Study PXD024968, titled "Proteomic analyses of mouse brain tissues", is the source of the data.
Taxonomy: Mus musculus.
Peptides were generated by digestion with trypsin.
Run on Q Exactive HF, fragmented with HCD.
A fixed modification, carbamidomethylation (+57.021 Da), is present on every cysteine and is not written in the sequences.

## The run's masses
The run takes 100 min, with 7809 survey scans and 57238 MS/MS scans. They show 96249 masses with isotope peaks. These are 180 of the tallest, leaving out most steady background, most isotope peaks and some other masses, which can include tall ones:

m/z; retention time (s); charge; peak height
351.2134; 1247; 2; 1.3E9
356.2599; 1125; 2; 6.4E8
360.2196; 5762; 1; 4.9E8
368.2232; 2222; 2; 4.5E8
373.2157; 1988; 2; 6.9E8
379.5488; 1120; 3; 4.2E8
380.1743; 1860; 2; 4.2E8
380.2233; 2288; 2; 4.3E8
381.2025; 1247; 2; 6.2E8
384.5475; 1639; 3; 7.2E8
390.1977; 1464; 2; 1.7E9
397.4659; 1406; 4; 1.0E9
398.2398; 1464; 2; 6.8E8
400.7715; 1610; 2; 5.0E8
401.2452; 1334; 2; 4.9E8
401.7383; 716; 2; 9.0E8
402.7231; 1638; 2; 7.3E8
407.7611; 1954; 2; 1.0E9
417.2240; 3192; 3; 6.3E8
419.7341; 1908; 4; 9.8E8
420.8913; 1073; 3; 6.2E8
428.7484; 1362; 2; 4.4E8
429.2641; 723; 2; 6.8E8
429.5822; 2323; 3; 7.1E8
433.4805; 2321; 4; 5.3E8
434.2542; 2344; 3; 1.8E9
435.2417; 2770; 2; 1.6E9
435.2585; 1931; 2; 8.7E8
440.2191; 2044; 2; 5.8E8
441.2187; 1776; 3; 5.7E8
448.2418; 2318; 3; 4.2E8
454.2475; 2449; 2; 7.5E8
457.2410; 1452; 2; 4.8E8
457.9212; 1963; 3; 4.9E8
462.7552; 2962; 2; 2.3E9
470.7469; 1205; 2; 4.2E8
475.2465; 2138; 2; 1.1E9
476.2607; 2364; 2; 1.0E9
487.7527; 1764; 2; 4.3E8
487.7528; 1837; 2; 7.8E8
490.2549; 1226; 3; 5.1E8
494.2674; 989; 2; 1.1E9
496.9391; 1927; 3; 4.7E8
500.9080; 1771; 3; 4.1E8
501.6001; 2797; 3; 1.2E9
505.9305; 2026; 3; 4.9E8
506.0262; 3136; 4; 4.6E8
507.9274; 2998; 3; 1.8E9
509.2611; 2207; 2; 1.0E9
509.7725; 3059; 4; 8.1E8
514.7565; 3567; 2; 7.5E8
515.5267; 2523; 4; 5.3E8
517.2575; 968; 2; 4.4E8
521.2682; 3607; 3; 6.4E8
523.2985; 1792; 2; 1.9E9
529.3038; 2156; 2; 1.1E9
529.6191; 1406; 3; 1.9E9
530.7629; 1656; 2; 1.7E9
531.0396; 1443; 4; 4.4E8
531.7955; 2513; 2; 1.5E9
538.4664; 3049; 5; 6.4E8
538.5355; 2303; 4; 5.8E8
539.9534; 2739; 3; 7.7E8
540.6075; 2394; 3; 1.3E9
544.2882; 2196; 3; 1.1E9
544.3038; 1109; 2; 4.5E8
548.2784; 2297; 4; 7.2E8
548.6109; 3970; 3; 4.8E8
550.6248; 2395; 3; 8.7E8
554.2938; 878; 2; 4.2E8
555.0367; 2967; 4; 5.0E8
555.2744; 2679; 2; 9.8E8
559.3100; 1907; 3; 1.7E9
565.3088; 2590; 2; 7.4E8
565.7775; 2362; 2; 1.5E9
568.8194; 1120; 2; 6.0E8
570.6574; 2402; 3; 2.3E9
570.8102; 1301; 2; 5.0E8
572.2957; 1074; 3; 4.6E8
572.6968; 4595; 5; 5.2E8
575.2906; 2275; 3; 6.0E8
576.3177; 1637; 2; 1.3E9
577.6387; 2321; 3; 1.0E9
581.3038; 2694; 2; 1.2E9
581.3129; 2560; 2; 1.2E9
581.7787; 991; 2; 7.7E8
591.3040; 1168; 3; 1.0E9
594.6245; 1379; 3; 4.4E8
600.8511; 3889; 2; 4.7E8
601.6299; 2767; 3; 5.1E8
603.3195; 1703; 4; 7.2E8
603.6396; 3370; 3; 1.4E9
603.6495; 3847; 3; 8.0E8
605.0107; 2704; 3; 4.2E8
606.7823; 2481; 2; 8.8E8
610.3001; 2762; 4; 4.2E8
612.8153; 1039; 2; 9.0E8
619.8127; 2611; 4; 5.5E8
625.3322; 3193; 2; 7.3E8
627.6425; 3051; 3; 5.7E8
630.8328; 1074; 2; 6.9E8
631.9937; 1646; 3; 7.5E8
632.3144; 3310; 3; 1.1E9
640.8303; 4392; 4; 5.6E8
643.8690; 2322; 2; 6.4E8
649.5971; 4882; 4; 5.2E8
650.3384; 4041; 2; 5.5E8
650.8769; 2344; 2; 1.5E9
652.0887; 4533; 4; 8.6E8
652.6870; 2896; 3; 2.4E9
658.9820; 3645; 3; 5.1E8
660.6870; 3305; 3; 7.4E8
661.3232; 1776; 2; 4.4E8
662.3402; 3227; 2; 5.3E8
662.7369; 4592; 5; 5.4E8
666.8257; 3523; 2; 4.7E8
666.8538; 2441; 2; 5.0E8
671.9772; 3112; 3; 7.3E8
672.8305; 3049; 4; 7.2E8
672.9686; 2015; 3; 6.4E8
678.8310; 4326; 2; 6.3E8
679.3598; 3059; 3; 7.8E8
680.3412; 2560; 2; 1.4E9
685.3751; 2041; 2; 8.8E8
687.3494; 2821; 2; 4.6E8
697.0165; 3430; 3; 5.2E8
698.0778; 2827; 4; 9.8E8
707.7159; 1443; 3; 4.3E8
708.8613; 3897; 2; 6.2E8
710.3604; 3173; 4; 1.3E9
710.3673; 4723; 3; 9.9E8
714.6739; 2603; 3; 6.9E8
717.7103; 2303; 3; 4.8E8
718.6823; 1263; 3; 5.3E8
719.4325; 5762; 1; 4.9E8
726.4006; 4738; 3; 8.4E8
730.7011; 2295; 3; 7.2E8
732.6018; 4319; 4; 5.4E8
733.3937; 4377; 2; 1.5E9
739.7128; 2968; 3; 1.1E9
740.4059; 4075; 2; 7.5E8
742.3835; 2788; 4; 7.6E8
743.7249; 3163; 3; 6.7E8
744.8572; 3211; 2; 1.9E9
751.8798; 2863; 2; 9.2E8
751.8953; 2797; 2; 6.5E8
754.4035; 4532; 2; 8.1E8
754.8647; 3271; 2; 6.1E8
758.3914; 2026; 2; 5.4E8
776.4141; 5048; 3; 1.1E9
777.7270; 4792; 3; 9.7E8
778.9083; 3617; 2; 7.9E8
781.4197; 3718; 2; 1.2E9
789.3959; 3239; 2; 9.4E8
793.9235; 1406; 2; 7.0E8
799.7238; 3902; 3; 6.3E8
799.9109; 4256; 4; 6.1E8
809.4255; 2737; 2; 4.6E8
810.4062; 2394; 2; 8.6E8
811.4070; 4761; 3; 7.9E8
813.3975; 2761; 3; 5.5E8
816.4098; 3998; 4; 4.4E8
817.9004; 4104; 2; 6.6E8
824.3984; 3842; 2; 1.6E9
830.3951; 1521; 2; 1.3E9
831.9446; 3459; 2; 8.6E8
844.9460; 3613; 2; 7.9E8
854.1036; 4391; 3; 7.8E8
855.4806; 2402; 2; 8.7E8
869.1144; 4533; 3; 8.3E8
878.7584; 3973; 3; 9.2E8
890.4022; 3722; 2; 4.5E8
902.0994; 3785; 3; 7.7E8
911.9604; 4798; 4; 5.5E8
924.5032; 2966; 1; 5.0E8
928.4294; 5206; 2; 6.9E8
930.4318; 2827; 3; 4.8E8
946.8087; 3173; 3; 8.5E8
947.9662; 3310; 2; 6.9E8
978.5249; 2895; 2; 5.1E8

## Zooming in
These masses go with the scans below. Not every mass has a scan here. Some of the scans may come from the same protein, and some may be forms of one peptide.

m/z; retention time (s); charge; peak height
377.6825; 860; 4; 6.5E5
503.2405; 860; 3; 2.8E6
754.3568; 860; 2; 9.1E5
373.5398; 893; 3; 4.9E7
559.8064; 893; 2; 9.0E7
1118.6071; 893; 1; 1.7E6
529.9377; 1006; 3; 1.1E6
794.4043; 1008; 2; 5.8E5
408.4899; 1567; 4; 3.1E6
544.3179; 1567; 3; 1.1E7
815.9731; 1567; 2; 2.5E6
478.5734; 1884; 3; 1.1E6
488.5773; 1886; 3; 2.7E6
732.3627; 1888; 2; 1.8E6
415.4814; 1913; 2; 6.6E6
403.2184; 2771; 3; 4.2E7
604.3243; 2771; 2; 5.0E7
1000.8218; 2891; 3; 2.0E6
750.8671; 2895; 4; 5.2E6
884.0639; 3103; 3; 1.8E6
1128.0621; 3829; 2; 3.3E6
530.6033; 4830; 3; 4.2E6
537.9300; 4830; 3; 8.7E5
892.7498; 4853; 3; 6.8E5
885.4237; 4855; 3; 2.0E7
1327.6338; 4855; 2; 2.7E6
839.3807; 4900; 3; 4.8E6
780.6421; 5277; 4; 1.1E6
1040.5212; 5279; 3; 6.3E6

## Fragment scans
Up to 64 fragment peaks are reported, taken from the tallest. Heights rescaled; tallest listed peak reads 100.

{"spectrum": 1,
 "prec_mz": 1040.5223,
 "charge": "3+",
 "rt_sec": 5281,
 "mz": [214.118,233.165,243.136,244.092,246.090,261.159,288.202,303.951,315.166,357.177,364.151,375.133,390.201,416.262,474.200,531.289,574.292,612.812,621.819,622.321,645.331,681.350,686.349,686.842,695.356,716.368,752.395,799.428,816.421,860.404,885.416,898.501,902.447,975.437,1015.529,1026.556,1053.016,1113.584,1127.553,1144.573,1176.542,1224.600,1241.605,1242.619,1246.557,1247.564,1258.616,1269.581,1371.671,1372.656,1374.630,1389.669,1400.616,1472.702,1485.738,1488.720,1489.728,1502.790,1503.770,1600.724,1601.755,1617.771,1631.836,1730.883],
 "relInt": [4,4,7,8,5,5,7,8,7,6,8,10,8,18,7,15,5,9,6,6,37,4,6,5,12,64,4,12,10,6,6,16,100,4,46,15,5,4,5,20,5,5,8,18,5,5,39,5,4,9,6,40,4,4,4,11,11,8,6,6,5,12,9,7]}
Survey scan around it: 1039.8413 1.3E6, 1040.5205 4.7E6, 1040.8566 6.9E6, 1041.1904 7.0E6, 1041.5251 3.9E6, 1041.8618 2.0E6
Ion assignments:
214.118 → b_2
233.165 → int. FI-CO
243.136 → int. IE
244.092 → int. NE
246.090 → int. MN
261.159 → int. FI
288.202 → y_2
315.166 → b_3
357.177 → int. EVQ
364.151 → int. SEF
375.133 → int. MNE
390.201 → int. EFI
416.262 → y_3
474.200 → int. EVMN
531.289 → y_4
612.812 → b_11-H2O++
621.819 → b_11++
622.321 → b_11++ isotope
645.331 → y_5
686.349 → b_12-H2O++
686.842 → b_12-NH3++
695.356 → b_12++
716.368 → y_6
799.428 → b_7
816.421 → b_14++
885.416 → y_7-NH3
898.501 → b_8
902.447 → y_7
1015.529 → y_8
1026.556 → b_9
1053.016 → b_18++
1113.584 → b_10
1127.553 → y_9-NH3
1144.573 → y_9
1241.605 → y_10-NH3
1242.619 → b_11
1258.616 → y_10
1371.671 → b_12-H2O
1372.656 → b_12-NH3
1389.669 → y_11
1485.738 → b_13-NH3
1488.720 → y_12
1489.728 → y_12 isotope
1502.790 → b_13
1600.724 → y_13-NH3
1617.771 → y_13
1631.836 → b_14
1730.883 → b_15
Putative IDs:
* VNTLNKEVQSEFIEVMNEIWANDQIR	almost certain
Source protein: Trifunctional enzyme subunit alpha, mitochondrial (Hadha, Q8BMS1)

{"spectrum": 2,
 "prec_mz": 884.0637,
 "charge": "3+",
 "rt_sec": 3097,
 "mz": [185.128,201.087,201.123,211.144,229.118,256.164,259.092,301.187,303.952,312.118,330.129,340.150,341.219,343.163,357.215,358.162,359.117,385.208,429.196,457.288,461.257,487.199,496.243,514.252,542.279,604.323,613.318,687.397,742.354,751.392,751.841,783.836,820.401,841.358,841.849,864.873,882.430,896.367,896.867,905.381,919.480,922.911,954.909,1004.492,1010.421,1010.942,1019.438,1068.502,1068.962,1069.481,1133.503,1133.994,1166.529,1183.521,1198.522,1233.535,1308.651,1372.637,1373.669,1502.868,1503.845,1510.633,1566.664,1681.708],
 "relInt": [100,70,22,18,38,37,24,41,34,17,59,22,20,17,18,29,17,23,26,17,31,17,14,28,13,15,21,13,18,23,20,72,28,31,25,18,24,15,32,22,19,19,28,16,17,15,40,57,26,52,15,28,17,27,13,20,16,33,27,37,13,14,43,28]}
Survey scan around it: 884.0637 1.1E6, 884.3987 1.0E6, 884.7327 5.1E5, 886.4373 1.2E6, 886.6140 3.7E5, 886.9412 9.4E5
Ion assignments:
185.128 → b_2
201.087 → int. AE
201.123 → int. EV-CO
229.118 → int. EV
256.164 → b_3
259.092 → int. EE
301.187 → y_3
312.118 → int. AEE-H2O
330.129 → int. AEE
340.150 → int. EEV-H2O
343.163 → int. VQD
357.215 → a_4
358.162 → int. EEV
385.208 → b_4
429.196 → int. AEEV
457.288 → y_4
496.243 → b_5-H2O
514.252 → b_5
604.323 → y_5
613.318 → b_6
687.397 → y_6-CH4SO
742.354 → b_7
751.392 → y_6
751.841 → y_14-CH4SO++
783.836 → y_14++
841.358 → y_15++
882.430 → y_7
896.367 → y_16-H2O++
896.867 → y_16-NH3++
905.381 → y_16++
922.911 → y_17-CH4SO++
954.909 → y_17++
1004.492 → y_9-CH4SO
1010.421 → y_18-H2O++
1019.438 → y_18++
1068.502 → y_9
1068.962 → y_19++
1133.503 → y_20++
1183.521 → y_10
1233.535 → y_22++
1566.664 → y_14
1681.708 → y_15
Putative IDs:
* ALAEEVEVQDGPNDDGEMFM(+15.99)RPGK	almost certain
Source protein: Cytochrome c1, heme protein, mitochondrial (Cyc1, Q9D0M3)

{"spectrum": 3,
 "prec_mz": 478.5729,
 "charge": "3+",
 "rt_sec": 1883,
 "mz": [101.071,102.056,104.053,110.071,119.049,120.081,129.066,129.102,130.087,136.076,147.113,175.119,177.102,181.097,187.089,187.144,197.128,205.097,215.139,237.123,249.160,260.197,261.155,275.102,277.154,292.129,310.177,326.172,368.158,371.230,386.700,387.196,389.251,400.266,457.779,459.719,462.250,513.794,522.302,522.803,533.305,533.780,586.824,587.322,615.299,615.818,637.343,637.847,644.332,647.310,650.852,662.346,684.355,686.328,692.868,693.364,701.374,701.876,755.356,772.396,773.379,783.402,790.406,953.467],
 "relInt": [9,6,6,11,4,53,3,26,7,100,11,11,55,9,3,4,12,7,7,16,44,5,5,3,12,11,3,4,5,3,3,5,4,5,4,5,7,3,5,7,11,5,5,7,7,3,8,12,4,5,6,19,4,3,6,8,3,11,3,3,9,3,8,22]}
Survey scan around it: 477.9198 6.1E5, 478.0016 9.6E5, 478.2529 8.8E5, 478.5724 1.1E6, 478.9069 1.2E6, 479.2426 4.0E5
Ion assignments:
101.071 → Imm-Q
102.056 → Imm-E
120.081 → Imm-F
129.102 → y_1-H2O
130.087 → y_1-NH3
136.076 → Imm-Y
147.113 → y_1
177.102 → a_2
187.089 → b_2-H2O
205.097 → b_2
249.160 → int. YI-CO
261.155 → y_2
277.154 → int. YI
292.129 → int. YQ
368.158 → b_3
386.700 → y_7-H2O++
387.196 → y_7-NH3++
389.251 → y_3
533.305 → y_5
533.780 → y_9++
644.332 → y_6-H2O
662.346 → y_6
772.396 → y_7-H2O
773.379 → y_7-NH3
790.406 → y_7
953.467 → y_8
Putative IDs:
* GFYIYQEGSKNK	almost certain
Source protein: Trifunctional enzyme subunit alpha, mitochondrial (Hadha, Q8BMS1)

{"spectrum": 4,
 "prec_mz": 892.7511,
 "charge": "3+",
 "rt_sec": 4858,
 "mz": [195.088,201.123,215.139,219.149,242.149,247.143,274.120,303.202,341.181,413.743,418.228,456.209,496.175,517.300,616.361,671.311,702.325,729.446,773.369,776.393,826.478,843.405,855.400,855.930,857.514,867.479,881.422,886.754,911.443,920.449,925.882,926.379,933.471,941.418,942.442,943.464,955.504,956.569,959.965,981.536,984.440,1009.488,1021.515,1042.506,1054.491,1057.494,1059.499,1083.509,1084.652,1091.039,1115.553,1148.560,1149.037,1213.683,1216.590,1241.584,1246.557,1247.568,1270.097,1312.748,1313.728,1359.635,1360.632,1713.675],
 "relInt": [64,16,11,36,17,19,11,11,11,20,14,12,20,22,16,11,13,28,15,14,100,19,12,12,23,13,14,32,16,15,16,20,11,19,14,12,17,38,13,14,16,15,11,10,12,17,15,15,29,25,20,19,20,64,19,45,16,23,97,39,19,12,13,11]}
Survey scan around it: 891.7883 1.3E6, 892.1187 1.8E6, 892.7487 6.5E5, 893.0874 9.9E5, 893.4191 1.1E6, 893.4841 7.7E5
Ion assignments: -
Putative IDs: unknown

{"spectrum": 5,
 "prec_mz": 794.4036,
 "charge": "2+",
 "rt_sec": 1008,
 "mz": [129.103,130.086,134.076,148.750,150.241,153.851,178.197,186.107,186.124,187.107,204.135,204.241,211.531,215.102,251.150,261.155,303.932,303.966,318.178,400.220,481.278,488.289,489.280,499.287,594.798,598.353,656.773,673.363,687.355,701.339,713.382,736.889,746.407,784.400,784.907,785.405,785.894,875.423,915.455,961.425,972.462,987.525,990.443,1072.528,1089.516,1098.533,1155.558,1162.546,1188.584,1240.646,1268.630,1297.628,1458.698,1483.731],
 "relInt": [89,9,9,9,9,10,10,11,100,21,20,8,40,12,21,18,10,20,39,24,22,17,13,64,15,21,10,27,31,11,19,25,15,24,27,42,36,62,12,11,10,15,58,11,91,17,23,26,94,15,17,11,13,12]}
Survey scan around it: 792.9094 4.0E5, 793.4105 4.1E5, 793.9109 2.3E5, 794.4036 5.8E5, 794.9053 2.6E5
Ion assignments:
129.103 → y_1-H2O
130.086 → y_1-NH3
186.124 → int. GK
187.107 → a_2
215.102 → b_2
400.220 → b_4
481.278 → b_5-H2O
499.287 → b_5
594.798 → y_11++
598.353 → b_6
673.363 → y_6
687.355 → y_13++
713.382 → b_7
736.889 → y_14++
785.405 → parent-H2O++
785.894 → parent-NH3++
875.423 → y_8
990.443 → y_9
1089.516 → y_10
1188.584 → y_11
1297.628 → b_12
Putative IDs:
* DVGKVVDSDRPEGSK	almost certain
Source protein: Cadherin-13 (Cdh13, Q9WTR5)

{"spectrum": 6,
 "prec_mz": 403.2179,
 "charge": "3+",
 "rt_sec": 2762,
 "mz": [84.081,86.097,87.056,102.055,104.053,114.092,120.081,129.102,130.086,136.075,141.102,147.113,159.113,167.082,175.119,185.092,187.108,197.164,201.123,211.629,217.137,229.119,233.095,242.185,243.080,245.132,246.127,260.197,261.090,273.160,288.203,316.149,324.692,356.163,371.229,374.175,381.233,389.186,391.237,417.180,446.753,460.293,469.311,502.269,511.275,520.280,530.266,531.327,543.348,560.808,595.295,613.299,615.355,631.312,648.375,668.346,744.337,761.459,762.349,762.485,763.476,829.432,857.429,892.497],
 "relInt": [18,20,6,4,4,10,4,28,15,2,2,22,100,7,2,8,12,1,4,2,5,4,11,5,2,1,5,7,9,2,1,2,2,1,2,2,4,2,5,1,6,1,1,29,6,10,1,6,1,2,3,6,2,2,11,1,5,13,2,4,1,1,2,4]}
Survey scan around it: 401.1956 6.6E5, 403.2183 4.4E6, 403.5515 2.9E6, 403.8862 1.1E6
Ion assignments:
84.081 → Imm-K-NH3
86.097 → Imm-L/I
102.055 → Imm-E
104.053 → Imm-M
129.102 → y_1-H2O
130.086 → y_1-NH3
147.113 → y_1
159.113 → a_2
187.108 → b_2
201.123 → int. VE-CO
217.137 → int. ML-CO
229.119 → int. VE
233.095 → int. EM-CO
242.185 → y_2-H2O
243.080 → int. EM-H2O
245.132 → int. ML
260.197 → y_2
261.090 → int. EM
316.149 → b_3
324.692 → y_5++
356.163 → int. EML-H2O
371.229 → int. LKE
374.175 → int. EML
381.233 → y_6++
389.186 → int. KEM
391.237 → y_3
446.753 → y_7++
502.269 → y_4-H2O
511.275 → y_8++
520.280 → y_4
560.808 → y_9++
648.375 → y_5
761.459 → y_6
892.497 → y_7
Putative IDs:
* SVEMLKEMIK	almost certain
Source protein: Pyruvate kinase PKM (Pkm, P52480)

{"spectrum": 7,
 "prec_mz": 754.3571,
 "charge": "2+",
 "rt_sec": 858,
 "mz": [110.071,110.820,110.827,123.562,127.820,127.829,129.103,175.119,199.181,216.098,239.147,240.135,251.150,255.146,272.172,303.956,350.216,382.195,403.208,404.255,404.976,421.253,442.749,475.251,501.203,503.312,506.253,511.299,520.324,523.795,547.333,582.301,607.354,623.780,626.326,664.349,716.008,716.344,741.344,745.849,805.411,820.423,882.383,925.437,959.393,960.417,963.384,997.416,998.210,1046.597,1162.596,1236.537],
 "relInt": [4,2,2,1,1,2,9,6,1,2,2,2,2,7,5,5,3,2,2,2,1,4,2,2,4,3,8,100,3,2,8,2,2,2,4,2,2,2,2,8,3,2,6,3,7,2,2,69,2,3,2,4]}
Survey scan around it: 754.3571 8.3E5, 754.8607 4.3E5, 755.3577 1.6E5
Ion assignments:
110.071 → Imm-H
175.119 → y_1
240.135 → int. PAA
251.150 → int. LH
255.146 → y_2-NH3
272.172 → y_2
382.195 → b_3
501.203 → int. DNRD
506.253 → y_9++
511.299 → y_5
623.780 → y_11-NH3++
626.326 → y_6
741.344 → y_7
745.849 → parent-NH3++
882.383 → b_7
997.416 → b_8
1236.537 → b_11
Putative IDs:
* MLHDNRDDPAAPR	almost certain
Source protein: PDZ and LIM domain protein 3 (Pdlim3, A0A1B0GSX6)

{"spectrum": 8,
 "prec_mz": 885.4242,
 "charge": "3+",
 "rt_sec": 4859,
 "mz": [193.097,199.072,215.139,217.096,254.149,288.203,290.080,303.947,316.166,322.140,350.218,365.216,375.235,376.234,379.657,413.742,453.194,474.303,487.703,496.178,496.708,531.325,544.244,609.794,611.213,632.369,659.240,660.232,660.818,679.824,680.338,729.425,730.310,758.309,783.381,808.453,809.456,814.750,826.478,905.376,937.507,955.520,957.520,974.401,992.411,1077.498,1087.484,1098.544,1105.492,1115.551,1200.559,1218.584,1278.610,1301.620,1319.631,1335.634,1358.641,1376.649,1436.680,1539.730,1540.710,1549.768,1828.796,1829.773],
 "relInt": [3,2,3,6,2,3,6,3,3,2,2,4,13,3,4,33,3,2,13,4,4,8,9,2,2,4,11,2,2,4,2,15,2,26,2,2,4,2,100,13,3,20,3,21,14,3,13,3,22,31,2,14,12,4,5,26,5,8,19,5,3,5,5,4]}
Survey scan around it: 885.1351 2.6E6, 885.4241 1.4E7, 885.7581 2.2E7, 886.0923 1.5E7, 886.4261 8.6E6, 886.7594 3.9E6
Ion assignments:
215.139 → int. LT
288.203 → y_2
290.080 → int. CE
322.140 → int. TGY
365.216 → y_7++
375.235 → y_3
379.657 → b_7++
413.742 → y_8++
453.194 → b_8++
474.303 → y_4
487.703 → b_9-H2O++
496.178 → b_5
496.708 → b_9++
531.325 → y_5
544.244 → b_10-H2O++
609.794 → b_11++
632.369 → y_6
659.240 → b_6
679.824 → b_13-H2O++
729.425 → y_7
730.310 → a_7
758.309 → b_7
809.456 → y_8-NH3
826.478 → y_8
905.376 → b_8
937.507 → y_9-H2O
955.520 → y_9
974.401 → b_9-H2O
992.411 → b_9
1077.498 → a_10
1087.484 → b_10-H2O
1105.492 → b_10
1115.551 → y_10
1200.559 → b_11-H2O
1218.584 → b_11
1278.610 → y_11
1301.620 → b_12-H2O
1319.631 → b_12
1335.634 → y_12
1358.641 → b_13-H2O
1376.649 → b_13
1436.680 → y_13
1549.768 → y_14
1828.796 → b_16
Putative IDs:
* HGGEDYVFSLLTGYCEPPTGVSLR	almost certain
Source protein: Cytochrome c1, heme protein, mitochondrial (Cyc1, Q9D0M3)

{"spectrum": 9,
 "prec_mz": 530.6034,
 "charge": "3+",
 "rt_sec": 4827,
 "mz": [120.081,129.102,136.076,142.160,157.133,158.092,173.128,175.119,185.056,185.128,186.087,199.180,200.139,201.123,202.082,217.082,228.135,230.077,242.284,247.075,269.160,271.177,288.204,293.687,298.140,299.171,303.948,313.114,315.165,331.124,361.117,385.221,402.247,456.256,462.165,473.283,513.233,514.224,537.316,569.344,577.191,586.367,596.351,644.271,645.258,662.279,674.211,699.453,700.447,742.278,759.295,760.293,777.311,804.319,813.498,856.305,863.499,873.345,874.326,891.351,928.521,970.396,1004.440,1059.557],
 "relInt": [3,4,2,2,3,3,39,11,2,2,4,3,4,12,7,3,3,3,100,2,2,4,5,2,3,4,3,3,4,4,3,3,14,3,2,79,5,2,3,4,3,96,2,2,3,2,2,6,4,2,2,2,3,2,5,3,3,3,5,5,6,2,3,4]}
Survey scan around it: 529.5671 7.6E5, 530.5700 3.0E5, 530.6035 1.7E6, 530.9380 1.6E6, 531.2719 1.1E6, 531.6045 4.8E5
Ion assignments:
157.133 → int. LA-CO
158.092 → y_1-NH3
173.128 → a_2
175.119 → y_1
185.128 → int. LA
186.087 → int. AN
200.139 → int. LN-CO
201.123 → b_2
202.082 → int. NS
217.082 → int. SE
228.135 → int. LN
230.077 → int. DN
247.075 → int. MD
271.177 → y_2-NH3
288.204 → y_2
293.687 → y_5++
298.140 → b_3-NH3
299.171 → int. LAN
313.114 → int. NSE-H2O
315.165 → b_3
331.124 → int. NSE
361.117 → int. MDN
385.221 → y_3-NH3
402.247 → y_3
456.256 → y_4-NH3
462.165 → int. NSEM
473.283 → y_4
513.233 → b_5-H2O
569.344 → y_5-NH3
586.367 → y_5
644.271 → b_6-H2O
645.258 → b_6-NH3
662.279 → b_6
699.453 → y_6
759.295 → b_7-H2O
777.311 → b_7
813.498 → y_7
873.345 → b_8-H2O
874.326 → b_8-NH3
891.351 → b_8
928.521 → y_8
1004.440 → b_9
1059.557 → y_9
Putative IDs:
* SLNSEMDNILANLR	almost certain
Source protein: Trifunctional enzyme subunit alpha, mitochondrial (Hadha, Q8BMS1)

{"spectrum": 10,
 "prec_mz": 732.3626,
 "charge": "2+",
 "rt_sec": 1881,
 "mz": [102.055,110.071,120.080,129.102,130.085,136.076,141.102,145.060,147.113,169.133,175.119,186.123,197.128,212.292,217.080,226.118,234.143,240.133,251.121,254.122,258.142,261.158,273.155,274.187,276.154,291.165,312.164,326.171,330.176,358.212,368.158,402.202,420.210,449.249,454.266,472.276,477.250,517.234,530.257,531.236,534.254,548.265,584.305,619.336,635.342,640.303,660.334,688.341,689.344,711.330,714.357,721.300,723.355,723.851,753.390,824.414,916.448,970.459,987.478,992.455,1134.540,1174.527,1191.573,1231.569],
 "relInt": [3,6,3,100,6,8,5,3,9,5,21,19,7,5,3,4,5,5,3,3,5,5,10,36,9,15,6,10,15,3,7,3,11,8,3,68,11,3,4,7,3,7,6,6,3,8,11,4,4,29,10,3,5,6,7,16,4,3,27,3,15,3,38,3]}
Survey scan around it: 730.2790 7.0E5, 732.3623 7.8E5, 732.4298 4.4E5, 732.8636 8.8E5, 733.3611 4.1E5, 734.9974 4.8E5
Ion assignments:
102.055 → Imm-E
120.080 → Imm-F
129.102 → y_1-H2O
130.085 → y_1-NH3
136.076 → Imm-Y
145.060 → b_2
147.113 → y_1
186.123 → int. GK
234.143 → y_2
273.155 → b_3
291.165 → y_3
312.164 → b_4-H2O
330.176 → b_4
368.158 → int. GFY
402.202 → y_4-H2O
420.210 → y_4
449.249 → a_5
477.250 → b_5
530.257 → y_5-H2O
531.236 → y_5-NH3
534.254 → int. IYQE
548.265 → y_5
640.303 → b_6
660.334 → y_11++
711.330 → y_6
723.355 → parent-H2O++
723.851 → parent-NH3++
753.390 → b_7
824.414 → y_7
916.448 → b_8
970.459 → y_8-NH3
987.478 → y_8
1134.540 → y_9
1174.527 → y_10-NH3
1191.573 → y_10
Putative IDs:
* SGKGFYIYQEGSK	almost certain
Source protein: Trifunctional enzyme subunit alpha, mitochondrial (Hadha, Q8BMS1)

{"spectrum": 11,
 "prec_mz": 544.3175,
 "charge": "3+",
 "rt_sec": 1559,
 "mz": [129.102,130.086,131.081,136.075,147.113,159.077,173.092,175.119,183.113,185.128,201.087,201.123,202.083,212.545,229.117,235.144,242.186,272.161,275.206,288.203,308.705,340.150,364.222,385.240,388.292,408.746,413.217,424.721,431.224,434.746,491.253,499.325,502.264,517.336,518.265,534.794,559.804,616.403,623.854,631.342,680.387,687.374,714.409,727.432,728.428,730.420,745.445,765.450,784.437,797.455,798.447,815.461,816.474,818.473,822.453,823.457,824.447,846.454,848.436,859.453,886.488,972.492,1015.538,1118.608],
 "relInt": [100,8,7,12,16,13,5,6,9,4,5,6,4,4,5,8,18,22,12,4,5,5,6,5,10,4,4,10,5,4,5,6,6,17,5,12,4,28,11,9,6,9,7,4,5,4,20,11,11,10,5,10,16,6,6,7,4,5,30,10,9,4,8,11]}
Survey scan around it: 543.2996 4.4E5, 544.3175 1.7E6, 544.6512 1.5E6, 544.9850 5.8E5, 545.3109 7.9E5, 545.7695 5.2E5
Ion assignments:
129.102 → y_1-H2O
130.086 → y_1-NH3
131.081 → a_2
147.113 → y_1
159.077 → b_2
173.092 → int. TA
201.087 → int. AE
201.123 → int. EV-CO
202.083 → int. GSG
229.117 → int. EV
242.186 → int. IK
272.161 → b_3
275.206 → y_2
308.705 → y_5++
364.222 → y_6-H2O++
385.240 → b_4
388.292 → y_3
408.746 → y_7++
434.746 → b_10-H2O++
499.325 → y_4-H2O
517.336 → y_4
559.804 → y_11++
616.403 → y_5
623.854 → y_12++
680.387 → y_13++
714.409 → b_8
727.432 → y_6-H2O
728.428 → y_6-NH3
745.445 → y_6
765.450 → y_15++
797.455 → b_9-H2O
798.447 → b_9-NH3
815.461 → b_9
816.474 → y_7
886.488 → b_10
1015.538 → b_11
1118.608 → y_11
Putative IDs:
* TGLIKGSGTAEVELKK	almost certain
Source protein: Pyruvate kinase PKM (Pkm, P52480)

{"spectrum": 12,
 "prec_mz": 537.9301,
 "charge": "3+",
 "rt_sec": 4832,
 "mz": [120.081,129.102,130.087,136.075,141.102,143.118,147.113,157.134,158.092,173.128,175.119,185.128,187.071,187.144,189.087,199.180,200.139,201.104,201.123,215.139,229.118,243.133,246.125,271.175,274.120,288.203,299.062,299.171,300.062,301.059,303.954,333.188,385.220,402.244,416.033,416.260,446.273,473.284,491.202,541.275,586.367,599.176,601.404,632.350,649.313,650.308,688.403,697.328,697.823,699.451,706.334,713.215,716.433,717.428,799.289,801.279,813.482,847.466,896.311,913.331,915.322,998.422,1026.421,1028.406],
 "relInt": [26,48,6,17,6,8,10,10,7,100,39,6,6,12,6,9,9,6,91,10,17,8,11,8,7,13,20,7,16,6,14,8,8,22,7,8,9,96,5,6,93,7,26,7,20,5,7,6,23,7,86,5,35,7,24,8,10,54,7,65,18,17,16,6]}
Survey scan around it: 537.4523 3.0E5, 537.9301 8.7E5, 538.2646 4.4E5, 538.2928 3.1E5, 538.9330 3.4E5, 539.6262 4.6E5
Against scan 9, this peptide measures about 21.98 Da heavier. The peaks in common include that scan's b_2, y_1, y_2, y_3, y_4, y_5 and y_6. Shifted by that mass: scan 9's b_7 to 799.289, b_8 to 913.331, b_9 to 1026.421.
Ion assignments:
157.134 → int. LA-CO
158.092 → y_1-NH3
173.128 → a_2
175.119 → y_1
185.128 → int. LA
201.123 → b_2
271.175 → y_2-NH3
288.203 → y_2
299.171 → int. LAN
385.220 → y_3-NH3
402.244 → y_3
473.284 → y_4
541.275 → y_9++
586.367 → y_5
649.313 → y_11++
697.328 → y_12-H2O++
697.823 → y_12-NH3++
699.451 → y_6
706.334 → y_12++
799.289 → b_7
896.311 → b_8-NH3
913.331 → b_8
998.422 → a_9
1026.421 → b_9
Putative IDs:
* SLNSEMDNILANLR and a sodium ion in place of a proton (+21.982 Da), position not fixed by the fragments	highly likely
Source protein: Trifunctional enzyme subunit alpha, mitochondrial (Hadha, Q8BMS1)

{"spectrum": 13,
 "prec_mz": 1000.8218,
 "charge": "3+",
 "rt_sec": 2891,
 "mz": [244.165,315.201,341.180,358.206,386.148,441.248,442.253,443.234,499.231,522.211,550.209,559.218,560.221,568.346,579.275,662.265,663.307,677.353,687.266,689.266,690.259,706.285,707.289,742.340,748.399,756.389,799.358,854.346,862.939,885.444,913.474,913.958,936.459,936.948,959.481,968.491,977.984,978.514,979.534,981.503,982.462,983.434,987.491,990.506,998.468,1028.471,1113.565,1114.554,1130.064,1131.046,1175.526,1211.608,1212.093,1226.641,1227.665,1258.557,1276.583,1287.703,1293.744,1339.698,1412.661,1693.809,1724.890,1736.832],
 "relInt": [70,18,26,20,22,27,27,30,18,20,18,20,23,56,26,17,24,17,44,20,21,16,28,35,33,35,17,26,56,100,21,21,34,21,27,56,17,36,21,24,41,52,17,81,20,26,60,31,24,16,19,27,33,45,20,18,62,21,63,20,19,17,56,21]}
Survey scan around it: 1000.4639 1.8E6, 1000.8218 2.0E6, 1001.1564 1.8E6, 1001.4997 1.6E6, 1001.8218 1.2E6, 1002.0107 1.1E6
Ion assignments:
386.148 → int. PCQ
443.234 → y_8++
499.231 → int. PCQL
579.275 → b_5
677.353 → y_6
742.340 → b_6
748.399 → y_7
799.358 → b_7
862.939 → y_15++
885.444 → y_8
913.474 → y_16++
977.984 → y_17-H2O++
982.462 → y_9-H2O
1028.471 → b_9
1113.565 → y_10
1130.064 → y_20++
1175.526 → b_10
1211.608 → y_21++
1226.641 → y_11
1258.557 → b_11-H2O
1276.583 → b_11
1724.890 → y_15
Putative IDs:
* KYESAYGTQFTPCQLLLDHANNSSKK	highly likely
Source protein: Trifunctional enzyme subunit alpha, mitochondrial (Hadha, Q8BMS1)

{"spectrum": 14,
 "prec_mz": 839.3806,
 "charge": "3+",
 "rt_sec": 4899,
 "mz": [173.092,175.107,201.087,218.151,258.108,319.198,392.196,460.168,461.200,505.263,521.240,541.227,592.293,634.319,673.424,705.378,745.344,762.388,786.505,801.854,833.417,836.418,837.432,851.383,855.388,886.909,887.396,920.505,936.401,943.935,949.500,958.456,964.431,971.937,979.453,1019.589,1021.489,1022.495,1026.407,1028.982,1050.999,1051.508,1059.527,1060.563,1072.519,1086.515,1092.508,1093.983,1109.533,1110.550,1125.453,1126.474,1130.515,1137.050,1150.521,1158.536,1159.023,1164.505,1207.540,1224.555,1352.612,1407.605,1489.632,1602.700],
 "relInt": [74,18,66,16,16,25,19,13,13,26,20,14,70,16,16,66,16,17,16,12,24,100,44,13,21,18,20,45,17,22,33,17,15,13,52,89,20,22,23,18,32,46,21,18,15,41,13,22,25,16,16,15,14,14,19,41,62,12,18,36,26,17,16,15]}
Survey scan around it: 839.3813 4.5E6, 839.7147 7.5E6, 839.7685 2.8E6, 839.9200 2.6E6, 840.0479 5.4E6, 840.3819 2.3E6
Ion assignments:
173.092 → a_2
201.087 → b_2
218.151 → y_2
258.108 → b_3
319.198 → y_3
460.168 → b_5
505.263 → y_5
541.227 → b_6-H2O
592.293 → y_6
705.378 → y_7
801.854 → y_15++
836.418 → y_8
851.383 → y_16++
886.909 → y_17++
943.935 → y_18++
949.500 → y_9
979.453 → y_19++
1028.982 → y_20++
1086.515 → y_21++
1092.508 → y_10-NH3
1109.533 → y_10
1158.536 → y_23++
1164.505 → b_12
1207.540 → y_11-NH3
1224.555 → y_11
1352.612 → y_13
1407.605 → b_15
1489.632 → y_14
1602.700 → y_15
Putative IDs:
* AEGSDVANAVLDGADCIMLSGETAK + a sodium ion in place of a proton (+21.982 Da) (site open)	highly likely
Source protein: Pyruvate kinase PKM (Pkm, P52480)

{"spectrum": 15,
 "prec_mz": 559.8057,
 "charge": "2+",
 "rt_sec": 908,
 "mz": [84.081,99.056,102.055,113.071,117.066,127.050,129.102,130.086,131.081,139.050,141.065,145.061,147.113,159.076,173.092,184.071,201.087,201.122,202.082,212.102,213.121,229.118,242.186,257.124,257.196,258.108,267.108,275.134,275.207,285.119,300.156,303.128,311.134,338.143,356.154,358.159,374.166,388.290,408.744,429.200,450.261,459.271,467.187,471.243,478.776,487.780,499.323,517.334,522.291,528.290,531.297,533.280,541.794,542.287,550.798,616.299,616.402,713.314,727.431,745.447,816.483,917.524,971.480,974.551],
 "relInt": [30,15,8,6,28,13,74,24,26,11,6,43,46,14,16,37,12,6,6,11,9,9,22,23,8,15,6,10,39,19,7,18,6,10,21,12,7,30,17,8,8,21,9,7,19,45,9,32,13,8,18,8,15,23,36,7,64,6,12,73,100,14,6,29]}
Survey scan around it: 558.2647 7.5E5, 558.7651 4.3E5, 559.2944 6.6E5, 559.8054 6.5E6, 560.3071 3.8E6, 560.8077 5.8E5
Relative to scan 11, this peptide measures about 512.33 Da lighter. Shared peaks include scan 11's y_1, y_2, y_3, y_4, y_5, y_6, y_7 and y_7++. Moved by the same mass: that scan's b_8 to 202.082 (b_3 here), b_9 to 303.128 (b_4 here).
Ion assignments:
84.081 → Imm-K-NH3
102.055 → Imm-E
117.066 → a_2
127.050 → b_2-H2O
129.102 → y_1-H2O
130.086 → y_1-NH3
131.081 → int. GT-CO
141.065 → int. GT-H2O
145.061 → b_2
147.113 → y_1
159.076 → int. GT
173.092 → int. TA
184.071 → b_3-H2O
201.087 → int. AE
201.122 → int. EV-CO
202.082 → b_3
229.118 → int. EV
242.186 → int. LK
257.196 → y_2-H2O
275.134 → a_4
275.207 → y_2
285.119 → b_4-H2O
300.156 → int. AEV
303.128 → b_4
356.154 → b_5-H2O
358.159 → int. EVE
374.166 → b_5
388.290 → y_3
408.744 → y_7++
429.200 → int. AEVE
450.261 → y_8-H2O++
459.271 → y_8++
471.243 → int. EVEL
478.776 → y_9-H2O++
487.780 → y_9++
499.323 → y_4-H2O
517.334 → y_4
522.291 → y_10-H2O++
531.297 → y_10++
550.798 → parent-H2O++
616.402 → y_5
713.314 → b_8-H2O
727.431 → y_6-H2O
745.447 → y_6
816.483 → y_7
917.524 → y_8
974.551 → y_9
Putative IDs:
* GSGTAEVELKK	almost certain
Source protein: Pyruvate kinase PKM (Pkm, P52480)

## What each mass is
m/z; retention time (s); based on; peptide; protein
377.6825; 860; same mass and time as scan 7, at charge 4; MLHDNRDDPAAPR; Pdlim3
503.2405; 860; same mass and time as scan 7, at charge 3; MLHDNRDDPAAPR; Pdlim3
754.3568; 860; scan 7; MLHDNRDDPAAPR; Pdlim3
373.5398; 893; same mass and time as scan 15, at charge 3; GSGTAEVELKK; Pkm
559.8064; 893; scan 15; GSGTAEVELKK; Pkm
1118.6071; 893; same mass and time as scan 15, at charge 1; GSGTAEVELKK; Pkm
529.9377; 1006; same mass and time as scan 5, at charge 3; DVGKVVDSDRPEGSK; Cdh13
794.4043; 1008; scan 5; DVGKVVDSDRPEGSK; Cdh13
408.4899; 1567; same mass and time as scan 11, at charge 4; TGLIKGSGTAEVELKK; Pkm
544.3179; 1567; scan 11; TGLIKGSGTAEVELKK; Pkm
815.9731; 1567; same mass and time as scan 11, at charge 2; TGLIKGSGTAEVELKK; Pkm
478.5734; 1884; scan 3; GFYIYQEGSKNK; Hadha
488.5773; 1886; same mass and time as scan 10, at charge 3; SGKGFYIYQEGSK; Hadha
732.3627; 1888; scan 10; SGKGFYIYQEGSK; Hadha
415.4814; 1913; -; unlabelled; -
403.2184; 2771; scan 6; SVEMLKEMIK; Pkm
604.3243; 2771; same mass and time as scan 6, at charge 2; SVEMLKEMIK; Pkm
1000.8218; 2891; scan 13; KYESAYGTQFTPCQLLLDHANNSSKK; Hadha
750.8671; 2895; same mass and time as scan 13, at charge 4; KYESAYGTQFTPCQLLLDHANNSSKK; Hadha
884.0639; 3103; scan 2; ALAEEVEVQDGPNDDGEMFM(+15.99)RPGK; Cyc1
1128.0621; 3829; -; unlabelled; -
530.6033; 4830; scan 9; SLNSEMDNILANLR; Hadha
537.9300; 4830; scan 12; SLNSEMDNILANLR with a sodium ion in place of a proton (+21.982 Da) (unlocalised); Hadha
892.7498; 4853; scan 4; unlabelled; -
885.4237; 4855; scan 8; HGGEDYVFSLLTGYCEPPTGVSLR; Cyc1
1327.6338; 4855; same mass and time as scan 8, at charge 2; HGGEDYVFSLLTGYCEPPTGVSLR; Cyc1
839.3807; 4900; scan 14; AEGSDVANAVLDGADCIMLSGETAK + a sodium ion in place of a proton (+21.982 Da) (site open); Pkm
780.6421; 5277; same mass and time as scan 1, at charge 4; VNTLNKEVQSEFIEVMNEIWANDQIR; Hadha
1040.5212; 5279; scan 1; VNTLNKEVQSEFIEVMNEIWANDQIR; Hadha

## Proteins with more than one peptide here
- Scans 1, 3, 9, 10, 12 and 13: 5 peptides of Trifunctional enzyme subunit alpha, mitochondrial (Hadha, Q8BMS1). These scans cover residues 61-86, 632-660 and 735-760 of its 763 residues.
- Scans 2 and 8: 2 peptides of Cytochrome c1, heme protein, mitochondrial (Cyc1, Q9D0M3). These scans cover residues 147-170 and 205-228 of its 325 residues.
- Scans 6, 11, 14 and 15: 4 peptides of Pyruvate kinase PKM (Pkm, P52480). These scans cover residues 57-66, 121-136 and 343-367 of its 531 residues.